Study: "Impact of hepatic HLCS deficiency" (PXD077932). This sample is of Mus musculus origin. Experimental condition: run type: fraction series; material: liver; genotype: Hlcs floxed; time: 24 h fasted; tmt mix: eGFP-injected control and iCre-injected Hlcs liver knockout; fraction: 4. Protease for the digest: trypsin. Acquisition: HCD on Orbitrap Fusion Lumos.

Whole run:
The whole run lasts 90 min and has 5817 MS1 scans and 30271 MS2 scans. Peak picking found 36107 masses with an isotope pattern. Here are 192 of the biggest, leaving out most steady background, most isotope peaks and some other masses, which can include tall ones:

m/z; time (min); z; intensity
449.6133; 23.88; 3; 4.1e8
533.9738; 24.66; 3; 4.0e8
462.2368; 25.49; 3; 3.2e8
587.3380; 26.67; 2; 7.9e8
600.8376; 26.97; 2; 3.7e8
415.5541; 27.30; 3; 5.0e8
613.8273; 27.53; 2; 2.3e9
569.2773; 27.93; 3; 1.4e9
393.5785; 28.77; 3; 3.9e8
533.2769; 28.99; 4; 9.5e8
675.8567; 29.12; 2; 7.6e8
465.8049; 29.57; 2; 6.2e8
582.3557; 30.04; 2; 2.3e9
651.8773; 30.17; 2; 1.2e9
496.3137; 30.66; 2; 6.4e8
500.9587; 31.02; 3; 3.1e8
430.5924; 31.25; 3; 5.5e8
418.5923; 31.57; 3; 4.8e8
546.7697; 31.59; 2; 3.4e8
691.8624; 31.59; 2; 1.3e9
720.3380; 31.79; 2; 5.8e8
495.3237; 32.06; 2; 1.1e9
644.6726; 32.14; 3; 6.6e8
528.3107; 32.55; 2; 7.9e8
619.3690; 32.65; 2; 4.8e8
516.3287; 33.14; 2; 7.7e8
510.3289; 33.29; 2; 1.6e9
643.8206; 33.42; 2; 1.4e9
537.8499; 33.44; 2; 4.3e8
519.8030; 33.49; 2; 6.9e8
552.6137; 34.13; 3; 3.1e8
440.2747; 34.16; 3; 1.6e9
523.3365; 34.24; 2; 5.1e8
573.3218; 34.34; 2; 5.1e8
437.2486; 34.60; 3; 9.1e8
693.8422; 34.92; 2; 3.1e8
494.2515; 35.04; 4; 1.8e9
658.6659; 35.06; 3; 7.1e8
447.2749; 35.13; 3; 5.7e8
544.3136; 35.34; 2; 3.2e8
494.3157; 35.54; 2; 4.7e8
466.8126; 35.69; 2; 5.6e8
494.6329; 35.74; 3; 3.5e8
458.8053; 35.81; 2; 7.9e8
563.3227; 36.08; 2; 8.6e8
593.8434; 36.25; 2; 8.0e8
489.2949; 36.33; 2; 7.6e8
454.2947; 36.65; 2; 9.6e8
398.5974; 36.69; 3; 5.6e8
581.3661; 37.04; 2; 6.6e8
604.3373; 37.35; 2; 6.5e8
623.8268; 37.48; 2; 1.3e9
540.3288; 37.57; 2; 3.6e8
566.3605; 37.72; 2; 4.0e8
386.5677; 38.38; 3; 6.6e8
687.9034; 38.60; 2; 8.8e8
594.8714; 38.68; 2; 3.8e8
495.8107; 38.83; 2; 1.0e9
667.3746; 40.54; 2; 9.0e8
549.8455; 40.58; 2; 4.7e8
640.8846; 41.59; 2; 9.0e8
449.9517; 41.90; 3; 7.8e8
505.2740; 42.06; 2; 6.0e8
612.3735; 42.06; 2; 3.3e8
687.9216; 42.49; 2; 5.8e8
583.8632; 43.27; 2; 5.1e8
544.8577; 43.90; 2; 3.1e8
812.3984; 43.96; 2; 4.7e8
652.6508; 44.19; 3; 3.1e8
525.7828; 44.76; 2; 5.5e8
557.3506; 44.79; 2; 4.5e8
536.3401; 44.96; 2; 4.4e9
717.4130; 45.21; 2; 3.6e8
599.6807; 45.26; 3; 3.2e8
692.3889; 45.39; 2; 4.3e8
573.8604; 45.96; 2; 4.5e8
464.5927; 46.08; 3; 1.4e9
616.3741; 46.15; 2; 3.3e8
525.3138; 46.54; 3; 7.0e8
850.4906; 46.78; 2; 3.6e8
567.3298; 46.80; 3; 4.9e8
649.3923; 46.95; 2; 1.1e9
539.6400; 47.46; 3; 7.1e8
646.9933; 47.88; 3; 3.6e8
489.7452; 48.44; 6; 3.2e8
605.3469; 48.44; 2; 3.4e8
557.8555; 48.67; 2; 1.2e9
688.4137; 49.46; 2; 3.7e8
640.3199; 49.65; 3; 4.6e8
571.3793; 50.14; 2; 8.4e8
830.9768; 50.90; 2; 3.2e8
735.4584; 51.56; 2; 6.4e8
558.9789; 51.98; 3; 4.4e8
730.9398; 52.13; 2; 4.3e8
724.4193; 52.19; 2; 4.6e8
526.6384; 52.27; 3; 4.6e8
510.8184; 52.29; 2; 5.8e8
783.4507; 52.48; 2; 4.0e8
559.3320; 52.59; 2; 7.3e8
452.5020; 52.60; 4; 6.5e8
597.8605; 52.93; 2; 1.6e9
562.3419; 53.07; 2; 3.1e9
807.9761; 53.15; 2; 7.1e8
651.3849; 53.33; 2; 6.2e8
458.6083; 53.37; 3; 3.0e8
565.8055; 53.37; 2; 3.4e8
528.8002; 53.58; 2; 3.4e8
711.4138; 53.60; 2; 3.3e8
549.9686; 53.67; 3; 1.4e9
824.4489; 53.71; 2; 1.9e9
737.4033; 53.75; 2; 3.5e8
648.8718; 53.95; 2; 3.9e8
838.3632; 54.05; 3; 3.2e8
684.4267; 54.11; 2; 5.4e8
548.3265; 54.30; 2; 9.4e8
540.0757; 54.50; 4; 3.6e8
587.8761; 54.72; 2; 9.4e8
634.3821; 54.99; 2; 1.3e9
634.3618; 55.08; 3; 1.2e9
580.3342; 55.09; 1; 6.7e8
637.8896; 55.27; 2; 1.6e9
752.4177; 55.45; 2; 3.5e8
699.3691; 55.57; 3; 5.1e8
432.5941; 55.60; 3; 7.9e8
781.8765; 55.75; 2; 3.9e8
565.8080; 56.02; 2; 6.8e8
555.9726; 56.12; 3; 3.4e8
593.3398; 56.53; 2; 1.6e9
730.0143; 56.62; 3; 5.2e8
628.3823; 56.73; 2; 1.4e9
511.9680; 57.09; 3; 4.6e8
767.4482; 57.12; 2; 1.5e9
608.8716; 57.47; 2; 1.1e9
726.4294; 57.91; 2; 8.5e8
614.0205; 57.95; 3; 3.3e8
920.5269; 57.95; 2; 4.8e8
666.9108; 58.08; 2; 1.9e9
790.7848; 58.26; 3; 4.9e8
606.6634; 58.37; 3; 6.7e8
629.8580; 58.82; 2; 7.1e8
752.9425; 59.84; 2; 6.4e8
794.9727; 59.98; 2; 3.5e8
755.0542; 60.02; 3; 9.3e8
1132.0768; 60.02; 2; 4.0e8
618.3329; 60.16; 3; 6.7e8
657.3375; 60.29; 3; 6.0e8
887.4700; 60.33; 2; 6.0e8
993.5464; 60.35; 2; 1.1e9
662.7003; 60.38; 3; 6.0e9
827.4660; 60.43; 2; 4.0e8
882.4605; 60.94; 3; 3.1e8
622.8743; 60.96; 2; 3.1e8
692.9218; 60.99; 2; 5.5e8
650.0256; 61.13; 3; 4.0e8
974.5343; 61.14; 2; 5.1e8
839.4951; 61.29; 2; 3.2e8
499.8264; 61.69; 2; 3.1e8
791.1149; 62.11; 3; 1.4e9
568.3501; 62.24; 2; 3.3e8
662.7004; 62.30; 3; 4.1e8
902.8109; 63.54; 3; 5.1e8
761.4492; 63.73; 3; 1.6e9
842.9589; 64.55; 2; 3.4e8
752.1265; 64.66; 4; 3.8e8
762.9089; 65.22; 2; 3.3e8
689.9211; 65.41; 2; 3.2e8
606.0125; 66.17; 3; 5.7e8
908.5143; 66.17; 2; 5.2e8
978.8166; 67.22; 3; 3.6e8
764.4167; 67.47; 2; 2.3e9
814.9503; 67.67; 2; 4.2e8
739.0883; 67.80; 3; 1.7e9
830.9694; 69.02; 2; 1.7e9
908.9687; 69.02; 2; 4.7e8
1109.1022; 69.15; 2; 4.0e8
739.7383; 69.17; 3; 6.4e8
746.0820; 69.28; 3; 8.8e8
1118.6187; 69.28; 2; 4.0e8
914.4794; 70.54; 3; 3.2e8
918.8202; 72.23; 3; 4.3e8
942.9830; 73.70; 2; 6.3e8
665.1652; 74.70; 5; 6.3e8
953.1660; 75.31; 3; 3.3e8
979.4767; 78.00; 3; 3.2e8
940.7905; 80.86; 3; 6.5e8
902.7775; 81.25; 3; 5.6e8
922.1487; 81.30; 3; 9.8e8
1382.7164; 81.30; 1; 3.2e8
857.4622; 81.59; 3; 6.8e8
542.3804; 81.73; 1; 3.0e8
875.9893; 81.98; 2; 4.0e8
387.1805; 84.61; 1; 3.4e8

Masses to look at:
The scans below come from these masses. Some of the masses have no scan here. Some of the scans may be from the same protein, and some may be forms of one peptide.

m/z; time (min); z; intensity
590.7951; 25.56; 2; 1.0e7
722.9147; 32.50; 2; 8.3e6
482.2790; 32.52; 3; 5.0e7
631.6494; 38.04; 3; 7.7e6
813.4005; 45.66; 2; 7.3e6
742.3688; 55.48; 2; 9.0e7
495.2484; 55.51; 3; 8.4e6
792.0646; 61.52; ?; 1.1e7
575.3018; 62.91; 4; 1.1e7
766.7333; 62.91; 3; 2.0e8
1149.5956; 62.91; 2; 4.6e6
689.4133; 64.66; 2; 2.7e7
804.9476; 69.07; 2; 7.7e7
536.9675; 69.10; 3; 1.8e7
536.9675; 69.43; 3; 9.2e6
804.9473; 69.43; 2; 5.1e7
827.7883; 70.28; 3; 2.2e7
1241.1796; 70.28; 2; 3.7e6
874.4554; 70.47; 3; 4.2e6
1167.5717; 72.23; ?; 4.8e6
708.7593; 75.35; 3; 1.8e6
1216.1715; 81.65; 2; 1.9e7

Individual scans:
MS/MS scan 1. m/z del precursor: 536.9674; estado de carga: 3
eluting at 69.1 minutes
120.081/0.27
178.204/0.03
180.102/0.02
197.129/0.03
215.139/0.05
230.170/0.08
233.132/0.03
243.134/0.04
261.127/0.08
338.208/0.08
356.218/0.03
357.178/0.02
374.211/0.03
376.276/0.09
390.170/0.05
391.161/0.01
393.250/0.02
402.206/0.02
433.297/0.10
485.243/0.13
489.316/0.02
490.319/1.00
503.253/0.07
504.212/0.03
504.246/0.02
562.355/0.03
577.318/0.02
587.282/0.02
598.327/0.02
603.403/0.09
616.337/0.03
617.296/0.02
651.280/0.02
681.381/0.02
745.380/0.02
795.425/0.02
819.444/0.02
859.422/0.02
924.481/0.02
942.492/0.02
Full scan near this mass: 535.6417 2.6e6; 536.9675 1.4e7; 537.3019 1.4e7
Ion assignments: {"376.276": "y1 +K[TMT6plex]", "433.297": "y2 +G", "490.319": "y3 +G", "603.403": "y4 +I", "243.134": "b2 +EL", "356.218": "b3 +L", "503.253": "b4 +M[Oxidation]", "616.337": "b5 +L", "745.380": "b6 +E", "859.422": "b7 +N", "338.208": "b3-H2O", "485.243": "b4-H2O", "598.327": "b5-H2O", "681.381": "b6-CH4SO", "795.425": "b7-CH4SO", "942.492": "b8-CH4SO", "215.139": "a2", "233.132": "internal-LM[Oxidation]-CO", "261.127": "internal-LM[Oxidation]", "357.178": "internal-LEN", "374.211": "internal-LLM[Oxidation]", "390.170": "internal-M[Oxidation]LE", "391.161": "internal-ENF", "504.212": "internal-M[Oxidation]LEN", "504.246": "internal-LENF", "120.081": "immonium F", "230.170": "cleaved tag"}
Candidate peptides:
#1 ELLM[Oxidation]LENFIGGK[TMT6plex], 0.99
Protein: 2-aminomuconic semialdehyde dehydrogenase (Aldh8a1, Q8BH00)

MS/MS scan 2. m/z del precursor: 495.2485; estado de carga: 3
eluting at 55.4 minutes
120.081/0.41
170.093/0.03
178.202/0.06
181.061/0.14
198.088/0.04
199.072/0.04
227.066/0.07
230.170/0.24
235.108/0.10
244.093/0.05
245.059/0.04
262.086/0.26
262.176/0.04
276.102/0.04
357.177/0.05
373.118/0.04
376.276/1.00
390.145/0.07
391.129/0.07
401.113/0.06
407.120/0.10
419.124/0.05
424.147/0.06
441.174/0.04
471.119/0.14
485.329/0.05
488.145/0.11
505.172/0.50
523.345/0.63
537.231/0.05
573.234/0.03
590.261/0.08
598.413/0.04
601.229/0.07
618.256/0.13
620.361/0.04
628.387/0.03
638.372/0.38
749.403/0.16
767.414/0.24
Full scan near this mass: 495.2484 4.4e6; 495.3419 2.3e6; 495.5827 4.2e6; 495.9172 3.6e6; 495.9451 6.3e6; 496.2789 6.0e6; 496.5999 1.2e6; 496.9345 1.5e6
Ion assignments: {"376.276": "y1 +K[TMT6plex]", "523.345": "y2 +F", "262.176": "y2++", "638.372": "y3 +D", "767.414": "y4 +E", "262.086": "b2 +NM[Oxidation]", "390.145": "b3 +Q", "505.172": "b4 +D", "618.256": "b5 +L", "620.361": "y3-H2O", "749.403": "y4-H2O", "198.088": "b2-CH4SO", "245.059": "b2-NH3", "373.118": "b3-NH3", "441.174": "b4-CH4SO", "488.145": "b4-NH3", "601.229": "b5-NH3", "590.261": "a5", "244.093": "internal-QD", "276.102": "internal-M[Oxidation]Q", "357.177": "internal-QDL", "391.129": "internal-M[Oxidation]QD", "120.081": "immonium F", "230.170": "cleaved tag"}
Candidate peptides:
#1 NM[Oxidation]QDLVEDFK[TMT6plex], 0.99
Protein: Keratin, type II cytoskeletal 5 (KRT5, P13647, Homo sapiens) (or a close relative), a common contaminant

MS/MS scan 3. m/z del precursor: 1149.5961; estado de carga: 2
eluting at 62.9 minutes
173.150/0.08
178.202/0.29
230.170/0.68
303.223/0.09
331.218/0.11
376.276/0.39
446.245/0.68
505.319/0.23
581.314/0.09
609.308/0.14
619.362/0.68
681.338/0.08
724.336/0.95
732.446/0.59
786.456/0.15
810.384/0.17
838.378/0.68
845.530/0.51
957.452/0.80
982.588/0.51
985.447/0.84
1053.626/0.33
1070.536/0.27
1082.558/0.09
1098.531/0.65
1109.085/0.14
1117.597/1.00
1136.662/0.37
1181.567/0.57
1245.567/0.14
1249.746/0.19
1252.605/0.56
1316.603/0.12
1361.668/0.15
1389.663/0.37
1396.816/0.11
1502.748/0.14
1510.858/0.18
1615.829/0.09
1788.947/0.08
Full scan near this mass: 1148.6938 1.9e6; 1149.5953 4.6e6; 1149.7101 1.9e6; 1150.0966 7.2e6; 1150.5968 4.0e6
Ion assignments: {"376.276": "y1 +K[TMT6plex]", "505.319": "y2 +E", "619.362": "y3 +N", "732.446": "y4 +I", "845.530": "y5 +L", "982.588": "y6 +H", "1053.626": "y7 +A", "331.218": "b1 +[TMT6plex]-T", "446.245": "b2 +D", "609.308": "b3 +Y", "724.336": "b4 +D", "838.378": "b5 +N", "985.447": "b6 +F", "1098.531": "b7 +L", "1245.567": "b8 +M[Oxidation]", "1316.603": "b9 +A", "1136.662": "y8-CH4SO", "1249.746": "y9-CH4SO", "1396.816": "y10-CH4SO", "1510.858": "y11-CH4SO", "1788.947": "y13-CH4SO", "1181.567": "b8-CH4SO", "1252.605": "b9-CH4SO", "1389.663": "b10-CH4SO", "1502.748": "b11-CH4SO", "1615.829": "b12-CH4SO", "303.223": "a1", "581.314": "a3", "810.384": "a5", "957.452": "a6", "1070.536": "a7", "1117.597": "precursor-CH4SO++", "230.170": "cleaved tag"}
Candidate peptides:
#1 [TMT6plex]-TDYDNFLM[Oxidation]AHLINEK[TMT6plex], 0.99
Protein: Major urinary protein 11 (Mup11, P04938) (or a close relative)

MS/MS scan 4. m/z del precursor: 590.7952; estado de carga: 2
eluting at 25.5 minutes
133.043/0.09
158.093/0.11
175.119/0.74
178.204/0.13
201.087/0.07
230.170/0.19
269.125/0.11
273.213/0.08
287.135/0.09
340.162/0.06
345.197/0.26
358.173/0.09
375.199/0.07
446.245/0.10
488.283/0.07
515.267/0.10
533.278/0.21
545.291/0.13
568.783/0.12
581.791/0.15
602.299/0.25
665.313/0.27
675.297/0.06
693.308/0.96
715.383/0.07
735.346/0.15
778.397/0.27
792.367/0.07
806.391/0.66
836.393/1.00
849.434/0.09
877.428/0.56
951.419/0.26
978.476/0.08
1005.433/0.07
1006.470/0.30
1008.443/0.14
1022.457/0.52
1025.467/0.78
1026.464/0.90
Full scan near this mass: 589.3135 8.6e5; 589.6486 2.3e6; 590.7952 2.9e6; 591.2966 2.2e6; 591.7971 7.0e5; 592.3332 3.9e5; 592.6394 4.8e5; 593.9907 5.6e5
Ion assignments: {"175.119": "y1 +R", "375.199": "y3 +AE", "488.283": "y4 +L", "735.346": "y6 +SC[Carbamidomethyl]", "836.393": "y7 +T", "345.197": "b1 +[TMT6plex]-D", "446.245": "b2 +T", "533.278": "b3 +S", "693.308": "b4 +C[Carbamidomethyl]", "806.391": "b5 +L", "877.428": "b6 +A", "1006.470": "b7 +E", "158.093": "y1-NH3", "287.135": "y2-NH3", "358.173": "y3-NH3", "515.267": "b3-H2O", "675.297": "b4-H2O", "665.313": "a4", "778.397": "a5", "849.434": "a6", "978.476": "a7", "581.791": "precursor-H2O++", "201.087": "internal-AE", "133.043": "immonium C(cam)", "230.170": "cleaved tag"}
Candidate peptides:
#1 [TMT6plex]-DTSC[Carbamidomethyl]LAER, 0.99
Protein: Protein canopy homolog 3 (Cnpy3, Q9DAU1)

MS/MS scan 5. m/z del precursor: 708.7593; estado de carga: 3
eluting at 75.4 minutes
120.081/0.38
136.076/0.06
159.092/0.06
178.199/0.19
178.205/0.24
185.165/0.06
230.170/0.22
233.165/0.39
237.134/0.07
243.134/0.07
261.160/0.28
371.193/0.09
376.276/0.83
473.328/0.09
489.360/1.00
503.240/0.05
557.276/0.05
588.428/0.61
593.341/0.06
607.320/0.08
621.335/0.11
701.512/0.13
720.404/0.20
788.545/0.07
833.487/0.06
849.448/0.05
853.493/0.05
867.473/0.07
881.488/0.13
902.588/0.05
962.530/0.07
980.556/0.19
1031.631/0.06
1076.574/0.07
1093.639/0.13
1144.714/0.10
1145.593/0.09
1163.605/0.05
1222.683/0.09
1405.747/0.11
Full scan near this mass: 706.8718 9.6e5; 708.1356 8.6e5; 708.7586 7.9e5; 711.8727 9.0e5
Ion assignments: {"376.276": "y1 +K[TMT6plex]", "489.360": "y2 +L", "588.428": "y3 +V", "701.512": "y4 +L", "788.545": "y5 +S", "902.588": "y6 +N", "1031.631": "y7 +E", "1144.714": "y8 +L", "261.160": "b2 +LF", "881.488": "b7", "980.556": "b8 +V", "1093.639": "b9 +L", "1222.683": "b10 +E", "1405.747": "b12-H2O", "233.165": "a2", "853.493": "a7", "237.134": "internal-HV", "243.134": "internal-LE", "371.193": "internal-LEQ", "120.081": "immonium F", "230.170": "cleaved tag"}
Candidate peptides:
#1 LFLEQIHVLENSLVLK[TMT6plex], 0.99
Protein: Major urinary protein 11 (Mup11, P04938) (or a close relative)

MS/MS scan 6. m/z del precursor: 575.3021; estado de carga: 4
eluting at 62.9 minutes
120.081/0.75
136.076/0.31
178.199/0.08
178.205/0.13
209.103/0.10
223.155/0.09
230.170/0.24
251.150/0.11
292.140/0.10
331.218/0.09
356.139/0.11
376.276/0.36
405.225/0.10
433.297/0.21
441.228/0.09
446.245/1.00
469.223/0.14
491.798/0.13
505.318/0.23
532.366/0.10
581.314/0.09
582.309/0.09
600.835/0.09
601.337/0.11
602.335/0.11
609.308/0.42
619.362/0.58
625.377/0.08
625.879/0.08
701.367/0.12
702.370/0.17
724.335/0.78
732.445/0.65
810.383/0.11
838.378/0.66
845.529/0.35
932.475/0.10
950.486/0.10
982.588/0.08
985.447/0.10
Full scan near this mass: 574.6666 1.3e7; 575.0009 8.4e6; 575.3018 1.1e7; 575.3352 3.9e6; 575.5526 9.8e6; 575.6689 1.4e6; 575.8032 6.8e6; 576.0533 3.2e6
The same neutral mass as scan 3, at another charge and at about the same time. The peaks in common include scan 3's b5, b6, y1, y2, y3, y4, y5 and y6.
Ion assignments: {"376.276": "y1 +K[TMT6plex]", "505.318": "y2 +E", "619.362": "y3 +N", "732.445": "y4 +I", "845.529": "y5 +L", "982.588": "y6 +H", "491.798": "y6++", "600.835": "y8++ +M[Oxidation]A", "331.218": "b1 +[TMT6plex]-T", "446.245": "b2 +D", "609.308": "b3 +Y", "724.335": "b4 +D", "838.378": "b5 +N", "985.447": "b6 +F", "602.335": "y3-NH3", "581.314": "a3", "810.383": "a5", "209.103": "internal-AH", "223.155": "internal-HL-CO", "251.150": "internal-HL", "356.139": "internal-M[Oxidation]AH", "469.223": "internal-LM[Oxidation]AH", "120.081": "immonium F", "136.076": "immonium Y", "230.170": "cleaved tag", "601.337": "y8++ 13C"}
Candidate peptides:
#1 [TMT6plex]-TDYDNFLM[Oxidation]AHLINEK[TMT6plex], 0.99
Protein: Major urinary protein 11 (Mup11, P04938) (or a close relative)

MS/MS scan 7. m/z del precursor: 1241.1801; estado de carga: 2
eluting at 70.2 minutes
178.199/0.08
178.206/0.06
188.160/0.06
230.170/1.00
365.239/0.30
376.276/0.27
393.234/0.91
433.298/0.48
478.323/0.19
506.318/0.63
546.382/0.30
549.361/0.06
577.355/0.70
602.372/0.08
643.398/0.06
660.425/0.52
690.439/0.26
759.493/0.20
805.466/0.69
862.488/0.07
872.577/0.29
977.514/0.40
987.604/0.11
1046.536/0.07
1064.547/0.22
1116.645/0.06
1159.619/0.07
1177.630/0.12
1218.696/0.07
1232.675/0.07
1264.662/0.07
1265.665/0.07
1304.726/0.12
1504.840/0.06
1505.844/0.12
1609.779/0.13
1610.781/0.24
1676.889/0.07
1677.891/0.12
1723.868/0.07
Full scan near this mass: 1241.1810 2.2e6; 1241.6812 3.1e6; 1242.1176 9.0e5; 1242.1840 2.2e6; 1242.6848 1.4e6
Ion assignments: {"376.276": "y1 +K[TMT6plex]", "433.298": "y2 +G", "546.382": "y3 +L", "660.425": "y4 +N", "759.493": "y5 +V", "872.577": "y6 +L", "987.604": "y7 +D", "1116.645": "y8 +E", "1304.726": "y10 +ST", "1504.840": "y12 +SL", "1676.889": "y14 +GD", "393.234": "b1 +[TMT6plex]-Y", "506.318": "b2 +I", "577.355": "b3 +A", "690.439": "b4 +L", "805.466": "b5 +D", "862.488": "b6 +G", "977.514": "b7 +D", "1064.547": "b8 +S", "1177.630": "b9 +L", "1264.662": "b10 +S", "1609.779": "b13 +TED", "643.398": "y4-NH3", "1046.536": "b8-H2O", "1159.619": "b9-H2O", "365.239": "a1", "478.323": "a2", "549.361": "a3", "1232.675": "precursor-NH3++", "230.170": "cleaved tag", "1265.665": "b10 13C", "1610.781": "b13 13C", "1677.891": "y14 13C"}
Candidate peptides:
#1 [TMT6plex]-YIALDGDSLSTEDLVNLGK[TMT6plex], 0.99
Protein: Histidine ammonia-lyase (Hal, P35492)

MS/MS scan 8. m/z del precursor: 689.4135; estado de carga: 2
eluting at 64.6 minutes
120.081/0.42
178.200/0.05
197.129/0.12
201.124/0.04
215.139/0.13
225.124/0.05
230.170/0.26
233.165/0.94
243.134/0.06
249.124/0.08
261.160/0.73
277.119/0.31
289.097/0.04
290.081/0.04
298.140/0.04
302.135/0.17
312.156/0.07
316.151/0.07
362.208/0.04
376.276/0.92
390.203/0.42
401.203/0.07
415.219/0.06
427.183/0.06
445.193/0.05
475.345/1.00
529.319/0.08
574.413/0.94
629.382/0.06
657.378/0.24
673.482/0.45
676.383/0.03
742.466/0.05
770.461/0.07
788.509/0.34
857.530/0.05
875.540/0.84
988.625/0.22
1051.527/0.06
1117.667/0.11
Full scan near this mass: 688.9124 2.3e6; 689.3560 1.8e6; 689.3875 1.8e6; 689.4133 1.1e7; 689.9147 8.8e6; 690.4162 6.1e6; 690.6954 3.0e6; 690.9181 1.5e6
Ion assignments: {"376.276": "y1 +K[TMT6plex]", "475.345": "y2 +V", "574.413": "y3 +V", "673.482": "y4 +V", "788.509": "y5 +D", "875.540": "y6 +S", "988.625": "y7 +I", "1117.667": "y8 +E", "261.160": "b2 +LF", "390.203": "b3 +E", "857.530": "y6-H2O", "233.165": "a2", "362.208": "a3", "201.124": "internal-IS", "215.139": "internal-EI-CO", "225.124": "internal-EI-H2O", "243.134": "internal-EI", "249.124": "internal-FE-CO", "277.119": "internal-FE", "298.140": "internal-ISD-H2O", "302.135": "internal-SDV", "316.151": "internal-ISD", "401.203": "internal-SDVV", "415.219": "internal-ISDV", "445.193": "internal-EISD", "120.081": "immonium F", "230.170": "cleaved tag"}
Candidate peptides:
#1 LFEISDVVVK[TMT6plex], 0.99
Protein: Phenylalanine--tRNA ligase beta subunit (Farsb, Q9WUA2)

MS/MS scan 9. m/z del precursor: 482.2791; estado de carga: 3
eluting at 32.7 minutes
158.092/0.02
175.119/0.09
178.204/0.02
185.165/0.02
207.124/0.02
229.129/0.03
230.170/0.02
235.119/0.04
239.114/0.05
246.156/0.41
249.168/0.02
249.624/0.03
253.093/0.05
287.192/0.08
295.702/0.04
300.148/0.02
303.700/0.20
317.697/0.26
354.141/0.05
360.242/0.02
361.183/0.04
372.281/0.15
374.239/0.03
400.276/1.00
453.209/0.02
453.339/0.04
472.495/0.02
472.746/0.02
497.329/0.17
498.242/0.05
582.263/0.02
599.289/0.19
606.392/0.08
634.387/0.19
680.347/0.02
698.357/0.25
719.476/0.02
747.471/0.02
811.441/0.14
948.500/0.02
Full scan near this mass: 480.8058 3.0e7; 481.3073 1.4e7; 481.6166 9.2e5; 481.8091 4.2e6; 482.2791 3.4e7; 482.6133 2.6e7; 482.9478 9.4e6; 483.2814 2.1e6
Ion assignments: {"175.119": "y1 +R", "246.156": "y2 +A", "361.183": "y3 +D", "498.242": "y4 +H", "249.624": "y4++", "599.289": "y5 +T", "300.148": "y5++", "698.357": "y6 +V", "811.441": "y7 +L", "948.500": "y8 +H", "287.192": "b1 +[TMT6plex]-G", "400.276": "b2 +I", "497.329": "b3 +P", "634.387": "b4 +H", "317.697": "b4++", "747.471": "b5 +L", "374.239": "b5++", "158.092": "y1-NH3", "229.129": "y2-NH3", "582.263": "y5-NH3", "680.347": "y6-H2O", "372.281": "a2", "606.392": "a4", "719.476": "a5", "207.124": "internal-PH-CO", "235.119": "internal-PH", "239.114": "internal-TH", "253.093": "internal-HD", "354.141": "internal-THD", "453.209": "internal-VTHD", "230.170": "cleaved tag"}
Candidate peptides:
#1 [TMT6plex]-GIPHLVTHDAR, 0.99
Protein: Small ribosomal subunit protein eS4 (Rps4x, P62702)

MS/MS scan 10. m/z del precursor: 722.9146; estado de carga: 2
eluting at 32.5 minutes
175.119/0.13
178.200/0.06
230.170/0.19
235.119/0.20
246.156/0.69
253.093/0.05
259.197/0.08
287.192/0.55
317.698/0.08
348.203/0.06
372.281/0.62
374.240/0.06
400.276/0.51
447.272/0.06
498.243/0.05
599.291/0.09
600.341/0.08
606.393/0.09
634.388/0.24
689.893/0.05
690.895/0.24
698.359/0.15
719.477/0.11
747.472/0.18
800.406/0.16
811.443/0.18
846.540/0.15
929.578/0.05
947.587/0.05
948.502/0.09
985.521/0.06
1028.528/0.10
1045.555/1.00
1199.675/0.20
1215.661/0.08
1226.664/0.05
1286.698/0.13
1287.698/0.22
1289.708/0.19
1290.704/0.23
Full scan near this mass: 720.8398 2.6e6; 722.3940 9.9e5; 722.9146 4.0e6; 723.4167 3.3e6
Same neutral mass as scan 9, in a different charge state and at about the same time. Shared peaks include scan 9's b5++, y1, y2, y4, y5, y6, y7 and y8.
Ion assignments: {"175.119": "y1 +R", "246.156": "y2 +A", "498.243": "y4 +HD", "599.291": "y5 +T", "698.359": "y6 +V", "811.443": "y7 +L", "948.502": "y8 +H", "1045.555": "y9 +P", "287.192": "b1 +[TMT6plex]-G", "400.276": "b2 +I", "634.388": "b4 +PH", "747.472": "b5 +L", "374.240": "b5++", "846.540": "b6 +V", "947.587": "b7 +T", "1199.675": "b9 +HD", "600.341": "b9++", "1028.528": "y9-NH3", "929.578": "b7-H2O", "259.197": "a1", "372.281": "a2", "606.393": "a4", "719.477": "a5", "235.119": "internal-PH", "253.093": "internal-HD", "348.203": "internal-IPH", "447.272": "internal-PHLV", "230.170": "cleaved tag"}
Candidate peptides:
#1 [TMT6plex]-GIPHLVTHDAR, 0.99
Protein: Small ribosomal subunit protein eS4 (Rps4x, P62702)

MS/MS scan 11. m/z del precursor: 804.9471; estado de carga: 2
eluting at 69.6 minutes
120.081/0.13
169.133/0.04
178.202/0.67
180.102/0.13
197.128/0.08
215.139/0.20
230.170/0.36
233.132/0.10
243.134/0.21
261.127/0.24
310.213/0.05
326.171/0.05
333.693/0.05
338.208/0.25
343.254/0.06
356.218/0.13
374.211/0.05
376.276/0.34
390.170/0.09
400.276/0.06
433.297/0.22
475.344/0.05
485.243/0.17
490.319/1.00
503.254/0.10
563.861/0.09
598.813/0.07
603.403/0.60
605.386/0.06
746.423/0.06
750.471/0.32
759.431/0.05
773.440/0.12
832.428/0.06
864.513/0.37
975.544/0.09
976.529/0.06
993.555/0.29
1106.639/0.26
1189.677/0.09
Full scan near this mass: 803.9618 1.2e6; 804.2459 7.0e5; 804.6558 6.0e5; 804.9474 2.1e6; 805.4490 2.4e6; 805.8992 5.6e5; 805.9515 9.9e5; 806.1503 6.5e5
The same neutral mass as scan 1, at another charge. The peaks in common include scan 1's b2, b3, b4, y1, y2, y3 and y4.
Ion assignments: {"376.276": "y1 +K[TMT6plex]", "433.297": "y2 +G", "490.319": "y3 +G", "603.403": "y4 +I", "750.471": "y5 +F", "864.513": "y6 +N", "993.555": "y7 +E", "1106.639": "y8 +L", "243.134": "b2 +EL", "356.218": "b3 +L", "503.254": "b4 +M[Oxidation]", "975.544": "y7-H2O", "976.529": "y7-NH3", "1189.677": "y9-CH4SO", "338.208": "b3-H2O", "485.243": "b4-H2O", "215.139": "a2", "233.132": "internal-LM[Oxidation]-CO", "261.127": "internal-LM[Oxidation]", "374.211": "internal-LLM[Oxidation]", "390.170": "internal-M[Oxidation]LE", "120.081": "immonium F", "230.170": "cleaved tag"}
Candidate peptides:
#1 ELLM[Oxidation]LENFIGGK[TMT6plex], 0.99
Protein: 2-aminomuconic semialdehyde dehydrogenase (Aldh8a1, Q8BH00)

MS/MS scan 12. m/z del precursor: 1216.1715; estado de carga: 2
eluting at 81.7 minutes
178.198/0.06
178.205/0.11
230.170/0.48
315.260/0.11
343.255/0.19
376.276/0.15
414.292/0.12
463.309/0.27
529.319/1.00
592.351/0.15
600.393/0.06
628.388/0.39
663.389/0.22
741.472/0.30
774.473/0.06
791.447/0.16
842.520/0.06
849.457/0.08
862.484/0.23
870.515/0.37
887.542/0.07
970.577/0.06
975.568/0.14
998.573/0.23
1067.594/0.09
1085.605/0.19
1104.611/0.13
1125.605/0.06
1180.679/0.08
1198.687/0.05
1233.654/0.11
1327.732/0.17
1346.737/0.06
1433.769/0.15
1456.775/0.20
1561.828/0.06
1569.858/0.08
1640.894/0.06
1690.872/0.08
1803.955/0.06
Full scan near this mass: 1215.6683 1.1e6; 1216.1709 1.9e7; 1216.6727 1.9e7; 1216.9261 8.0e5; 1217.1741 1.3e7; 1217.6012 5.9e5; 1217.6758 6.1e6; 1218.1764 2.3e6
Ion assignments: {"376.276": "y1 +K[TMT6plex]", "463.309": "y2 +S", "592.351": "y3 +E", "663.389": "y4 +A", "791.447": "y5 +Q", "862.484": "y6 +A", "975.568": "y7 +L", "1104.611": "y8 +E", "1233.654": "y9 +E", "1346.737": "y10 +L", "1433.769": "y11 +S", "1561.828": "y12 +Q", "1690.872": "y13 +E", "1803.955": "y14 +L", "343.255": "b1 +[TMT6plex]-L", "414.292": "b2 +A", "529.319": "b3 +D", "628.388": "b4 +V", "741.472": "b5 +L", "870.515": "b6 +E", "998.573": "b7 +Q", "1085.605": "b8 +S", "1198.687": "b9 +L", "1327.732": "b10 +E", "1456.775": "b11 +E", "1569.858": "b12 +L", "1640.894": "b13 +A", "1067.594": "b8-H2O", "1180.679": "b9-H2O", "315.260": "a1", "600.393": "a4", "842.520": "a6", "970.577": "a7", "230.170": "cleaved tag"}
Candidate peptides:
#1 [TMT6plex]-LADVLEQSLEELAQAESK[TMT6plex], 0.99
Protein: 2-aminomuconic semialdehyde dehydrogenase (Aldh8a1, Q8BH00)

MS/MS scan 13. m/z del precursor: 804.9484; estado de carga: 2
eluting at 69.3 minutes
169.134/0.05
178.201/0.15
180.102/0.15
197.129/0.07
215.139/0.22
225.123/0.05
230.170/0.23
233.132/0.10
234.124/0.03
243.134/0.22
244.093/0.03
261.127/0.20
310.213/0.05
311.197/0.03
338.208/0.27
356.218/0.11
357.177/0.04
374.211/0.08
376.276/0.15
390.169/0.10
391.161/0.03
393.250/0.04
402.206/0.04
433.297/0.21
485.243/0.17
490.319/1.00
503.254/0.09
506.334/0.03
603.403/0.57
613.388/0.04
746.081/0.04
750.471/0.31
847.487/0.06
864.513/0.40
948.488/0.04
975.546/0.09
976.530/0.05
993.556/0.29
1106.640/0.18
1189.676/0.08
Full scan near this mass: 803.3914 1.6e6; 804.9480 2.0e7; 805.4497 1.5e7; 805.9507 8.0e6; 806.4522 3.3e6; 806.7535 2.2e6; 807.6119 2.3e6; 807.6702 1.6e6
Same neutral mass as scan 1, at another charge and at about the same time. The peaks in common include that scan's b2, b3, b4, y1, y2, y3 and y4.
Ion assignments: {"376.276": "y1 +K[TMT6plex]", "433.297": "y2 +G", "490.319": "y3 +G", "603.403": "y4 +I", "750.471": "y5 +F", "864.513": "y6 +N", "993.556": "y7 +E", "1106.640": "y8 +L", "243.134": "b2 +EL", "356.218": "b3 +L", "503.254": "b4 +M[Oxidation]", "847.487": "y6-NH3", "975.546": "y7-H2O", "976.530": "y7-NH3", "1189.676": "y9-CH4SO", "225.123": "b2-H2O", "338.208": "b3-H2O", "485.243": "b4-H2O", "215.139": "a2", "233.132": "internal-LM[Oxidation]-CO", "244.093": "internal-EN", "261.127": "internal-LM[Oxidation]", "357.177": "internal-LEN", "374.211": "internal-LLM[Oxidation]", "390.169": "internal-M[Oxidation]LE", "391.161": "internal-ENF", "230.170": "cleaved tag"}
Candidate peptides:
#1 ELLM[Oxidation]LENFIGGK[TMT6plex], 0.99
Protein: 2-aminomuconic semialdehyde dehydrogenase (Aldh8a1, Q8BH00)

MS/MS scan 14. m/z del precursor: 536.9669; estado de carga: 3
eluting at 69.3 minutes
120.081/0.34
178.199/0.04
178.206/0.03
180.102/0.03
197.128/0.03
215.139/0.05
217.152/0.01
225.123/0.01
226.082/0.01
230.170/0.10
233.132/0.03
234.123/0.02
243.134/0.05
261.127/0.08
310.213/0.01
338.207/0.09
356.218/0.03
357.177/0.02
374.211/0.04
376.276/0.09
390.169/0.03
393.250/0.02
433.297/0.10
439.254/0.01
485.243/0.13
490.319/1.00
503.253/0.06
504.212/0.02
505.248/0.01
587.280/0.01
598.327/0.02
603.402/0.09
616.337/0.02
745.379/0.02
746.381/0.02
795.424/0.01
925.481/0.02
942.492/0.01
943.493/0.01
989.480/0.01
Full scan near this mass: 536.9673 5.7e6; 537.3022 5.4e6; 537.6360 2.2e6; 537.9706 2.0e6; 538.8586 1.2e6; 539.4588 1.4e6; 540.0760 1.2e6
Same neutral mass as scan 11, in a different charge state and at about the same time. The peaks in common include that scan's b2, b3, b4, y1, y2, y3 and y4.
Ion assignments: {"376.276": "y1 +K[TMT6plex]", "433.297": "y2 +G", "217.152": "y2++", "490.319": "y3 +G", "603.402": "y4 +I", "243.134": "b2 +EL", "356.218": "b3 +L", "503.253": "b4 +M[Oxidation]", "616.337": "b5 +L", "745.379": "b6 +E", "225.123": "b2-H2O", "338.207": "b3-H2O", "439.254": "b4-CH4SO", "485.243": "b4-H2O", "598.327": "b5-H2O", "795.424": "b7-CH4SO", "942.492": "b8-CH4SO", "215.139": "a2", "233.132": "internal-LM[Oxidation]-CO", "261.127": "internal-LM[Oxidation]", "357.177": "internal-LEN", "374.211": "internal-LLM[Oxidation]", "390.169": "internal-M[Oxidation]LE", "504.212": "internal-M[Oxidation]LEN", "120.081": "immonium F", "230.170": "cleaved tag", "943.493": "b8-CH4SO 13C"}
Candidate peptides:
#1 ELLM[Oxidation]LENFIGGK[TMT6plex], 0.99
Protein: 2-aminomuconic semialdehyde dehydrogenase (Aldh8a1, Q8BH00)

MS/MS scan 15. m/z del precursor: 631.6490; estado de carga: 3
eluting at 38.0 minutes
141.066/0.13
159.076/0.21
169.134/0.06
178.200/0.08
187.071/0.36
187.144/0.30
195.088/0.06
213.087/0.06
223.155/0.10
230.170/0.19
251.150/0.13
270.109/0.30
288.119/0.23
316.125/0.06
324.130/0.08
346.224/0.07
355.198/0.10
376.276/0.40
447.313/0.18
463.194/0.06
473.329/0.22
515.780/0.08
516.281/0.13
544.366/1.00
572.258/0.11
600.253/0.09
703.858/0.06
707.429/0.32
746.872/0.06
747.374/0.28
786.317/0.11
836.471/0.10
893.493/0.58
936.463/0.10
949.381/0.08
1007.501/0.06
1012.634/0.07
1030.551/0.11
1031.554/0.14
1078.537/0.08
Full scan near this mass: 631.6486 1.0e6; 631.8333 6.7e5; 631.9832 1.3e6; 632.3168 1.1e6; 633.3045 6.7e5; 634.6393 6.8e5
Ion assignments: {"376.276": "y1 +K[TMT6plex]", "447.313": "y2 +A", "544.366": "y3 +P", "707.429": "y4 +Y", "836.471": "y5 +E", "893.493": "y6 +G", "1030.551": "y7 +H", "515.780": "y7++", "746.872": "y12++", "187.071": "b2 +GE", "288.119": "b3 +T", "270.109": "b3-H2O", "159.076": "a2", "195.088": "internal-HG", "316.125": "internal-SGGN", "324.130": "internal-HGE", "230.170": "cleaved tag", "1031.554": "y7 13C"}
Candidate peptides:
#1 GETISGGNFHGEYPAK[TMT6plex], 0.99
Protein: Histidine ammonia-lyase (Hal, P35492)

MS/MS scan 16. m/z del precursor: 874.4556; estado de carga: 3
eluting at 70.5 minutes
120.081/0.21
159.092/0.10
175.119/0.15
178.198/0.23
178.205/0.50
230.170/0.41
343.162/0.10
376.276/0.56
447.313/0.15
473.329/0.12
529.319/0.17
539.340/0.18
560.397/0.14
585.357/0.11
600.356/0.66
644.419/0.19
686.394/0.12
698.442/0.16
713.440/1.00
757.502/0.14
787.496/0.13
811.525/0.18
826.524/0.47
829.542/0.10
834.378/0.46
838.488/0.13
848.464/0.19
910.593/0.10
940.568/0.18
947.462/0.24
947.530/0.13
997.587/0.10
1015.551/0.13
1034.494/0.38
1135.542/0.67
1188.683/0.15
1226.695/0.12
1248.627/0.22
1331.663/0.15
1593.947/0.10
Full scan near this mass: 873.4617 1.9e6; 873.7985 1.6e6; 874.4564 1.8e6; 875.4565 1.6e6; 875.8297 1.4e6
Ion assignments: {"175.119": "y1 +R", "834.378": "y7", "947.462": "y8 +L", "1034.494": "y9 +S", "1135.542": "y10 +T", "1248.627": "y11 +I", "529.319": "b3 +[TMT6plex]-EGL", "600.356": "b4 +A", "713.440": "b5 +L", "826.524": "b6 +I", "940.568": "b7 +N", "997.587": "b8 +G", "1226.695": "b10 +TQ", "1331.663": "y12-CH4SO", "230.170": "cleaved tag"}
Candidate peptides:
#1 [TMT6plex]-EGLALINGTQM[Oxidation]ITSLGC[Carbamidomethyl]EALER, 0.99
Protein: Histidine ammonia-lyase (Hal, P35492)

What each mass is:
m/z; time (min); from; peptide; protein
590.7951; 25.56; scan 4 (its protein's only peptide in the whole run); [TMT6plex]-DTSC[Carbamidomethyl]LAER; Cnpy3 (rests on one peptide)
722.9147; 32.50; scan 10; [TMT6plex]-GIPHLVTHDAR; Rps4x
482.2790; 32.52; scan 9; [TMT6plex]-GIPHLVTHDAR; Rps4x
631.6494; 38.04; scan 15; GETISGGNFHGEYPAK[TMT6plex]; Hal
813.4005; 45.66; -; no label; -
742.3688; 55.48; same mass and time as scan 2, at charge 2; NM[Oxidation]QDLVEDFK[TMT6plex]; KRT5 of Homo sapiens (or a close relative), a contaminant
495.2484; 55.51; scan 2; NM[Oxidation]QDLVEDFK[TMT6plex]; KRT5 of Homo sapiens (or a close relative), a contaminant
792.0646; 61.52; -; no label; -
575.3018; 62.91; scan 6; [TMT6plex]-TDYDNFLM[Oxidation]AHLINEK[TMT6plex]; Mup11 (or a close relative)
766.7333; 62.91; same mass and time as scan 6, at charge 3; [TMT6plex]-TDYDNFLM[Oxidation]AHLINEK[TMT6plex]; Mup11 (or a close relative)
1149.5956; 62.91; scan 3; [TMT6plex]-TDYDNFLM[Oxidation]AHLINEK[TMT6plex]; Mup11 (or a close relative)
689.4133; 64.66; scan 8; LFEISDVVVK[TMT6plex]; Farsb
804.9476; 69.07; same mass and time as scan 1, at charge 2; ELLM[Oxidation]LENFIGGK[TMT6plex]; Aldh8a1
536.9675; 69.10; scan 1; ELLM[Oxidation]LENFIGGK[TMT6plex]; Aldh8a1
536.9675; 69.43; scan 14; ELLM[Oxidation]LENFIGGK[TMT6plex]; Aldh8a1
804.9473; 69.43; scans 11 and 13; ELLM[Oxidation]LENFIGGK[TMT6plex]; Aldh8a1
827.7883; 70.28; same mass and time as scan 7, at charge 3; [TMT6plex]-YIALDGDSLSTEDLVNLGK[TMT6plex]; Hal
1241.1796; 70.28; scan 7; [TMT6plex]-YIALDGDSLSTEDLVNLGK[TMT6plex]; Hal
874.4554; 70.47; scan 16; [TMT6plex]-EGLALINGTQM[Oxidation]ITSLGC[Carbamidomethyl]EALER; Hal
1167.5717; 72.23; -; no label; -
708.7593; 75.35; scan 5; LFLEQIHVLENSLVLK[TMT6plex]; Mup11 (or a close relative)
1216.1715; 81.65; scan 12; [TMT6plex]-LADVLEQSLEELAQAESK[TMT6plex]; Aldh8a1

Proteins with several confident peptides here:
- Scans 1, 11, 12, 13 and 14: 2 peptides of 2-aminomuconic semialdehyde dehydrogenase (Aldh8a1, Q8BH00). These scans cover residues 6-17 and 76-93 of its 487 residues.
- Scans 3, 5 and 6: 2 peptides of Major urinary protein 11 (Mup11, P04938). These scans cover residues 59-74 and 114-128 of its 181 residues. Each could also come from a close relative.
- Scans 7, 15 and 16: 3 peptides of Histidine ammonia-lyase (Hal, P35492). These scans cover residues 113-131, 301-322 and 436-451 of its 657 residues.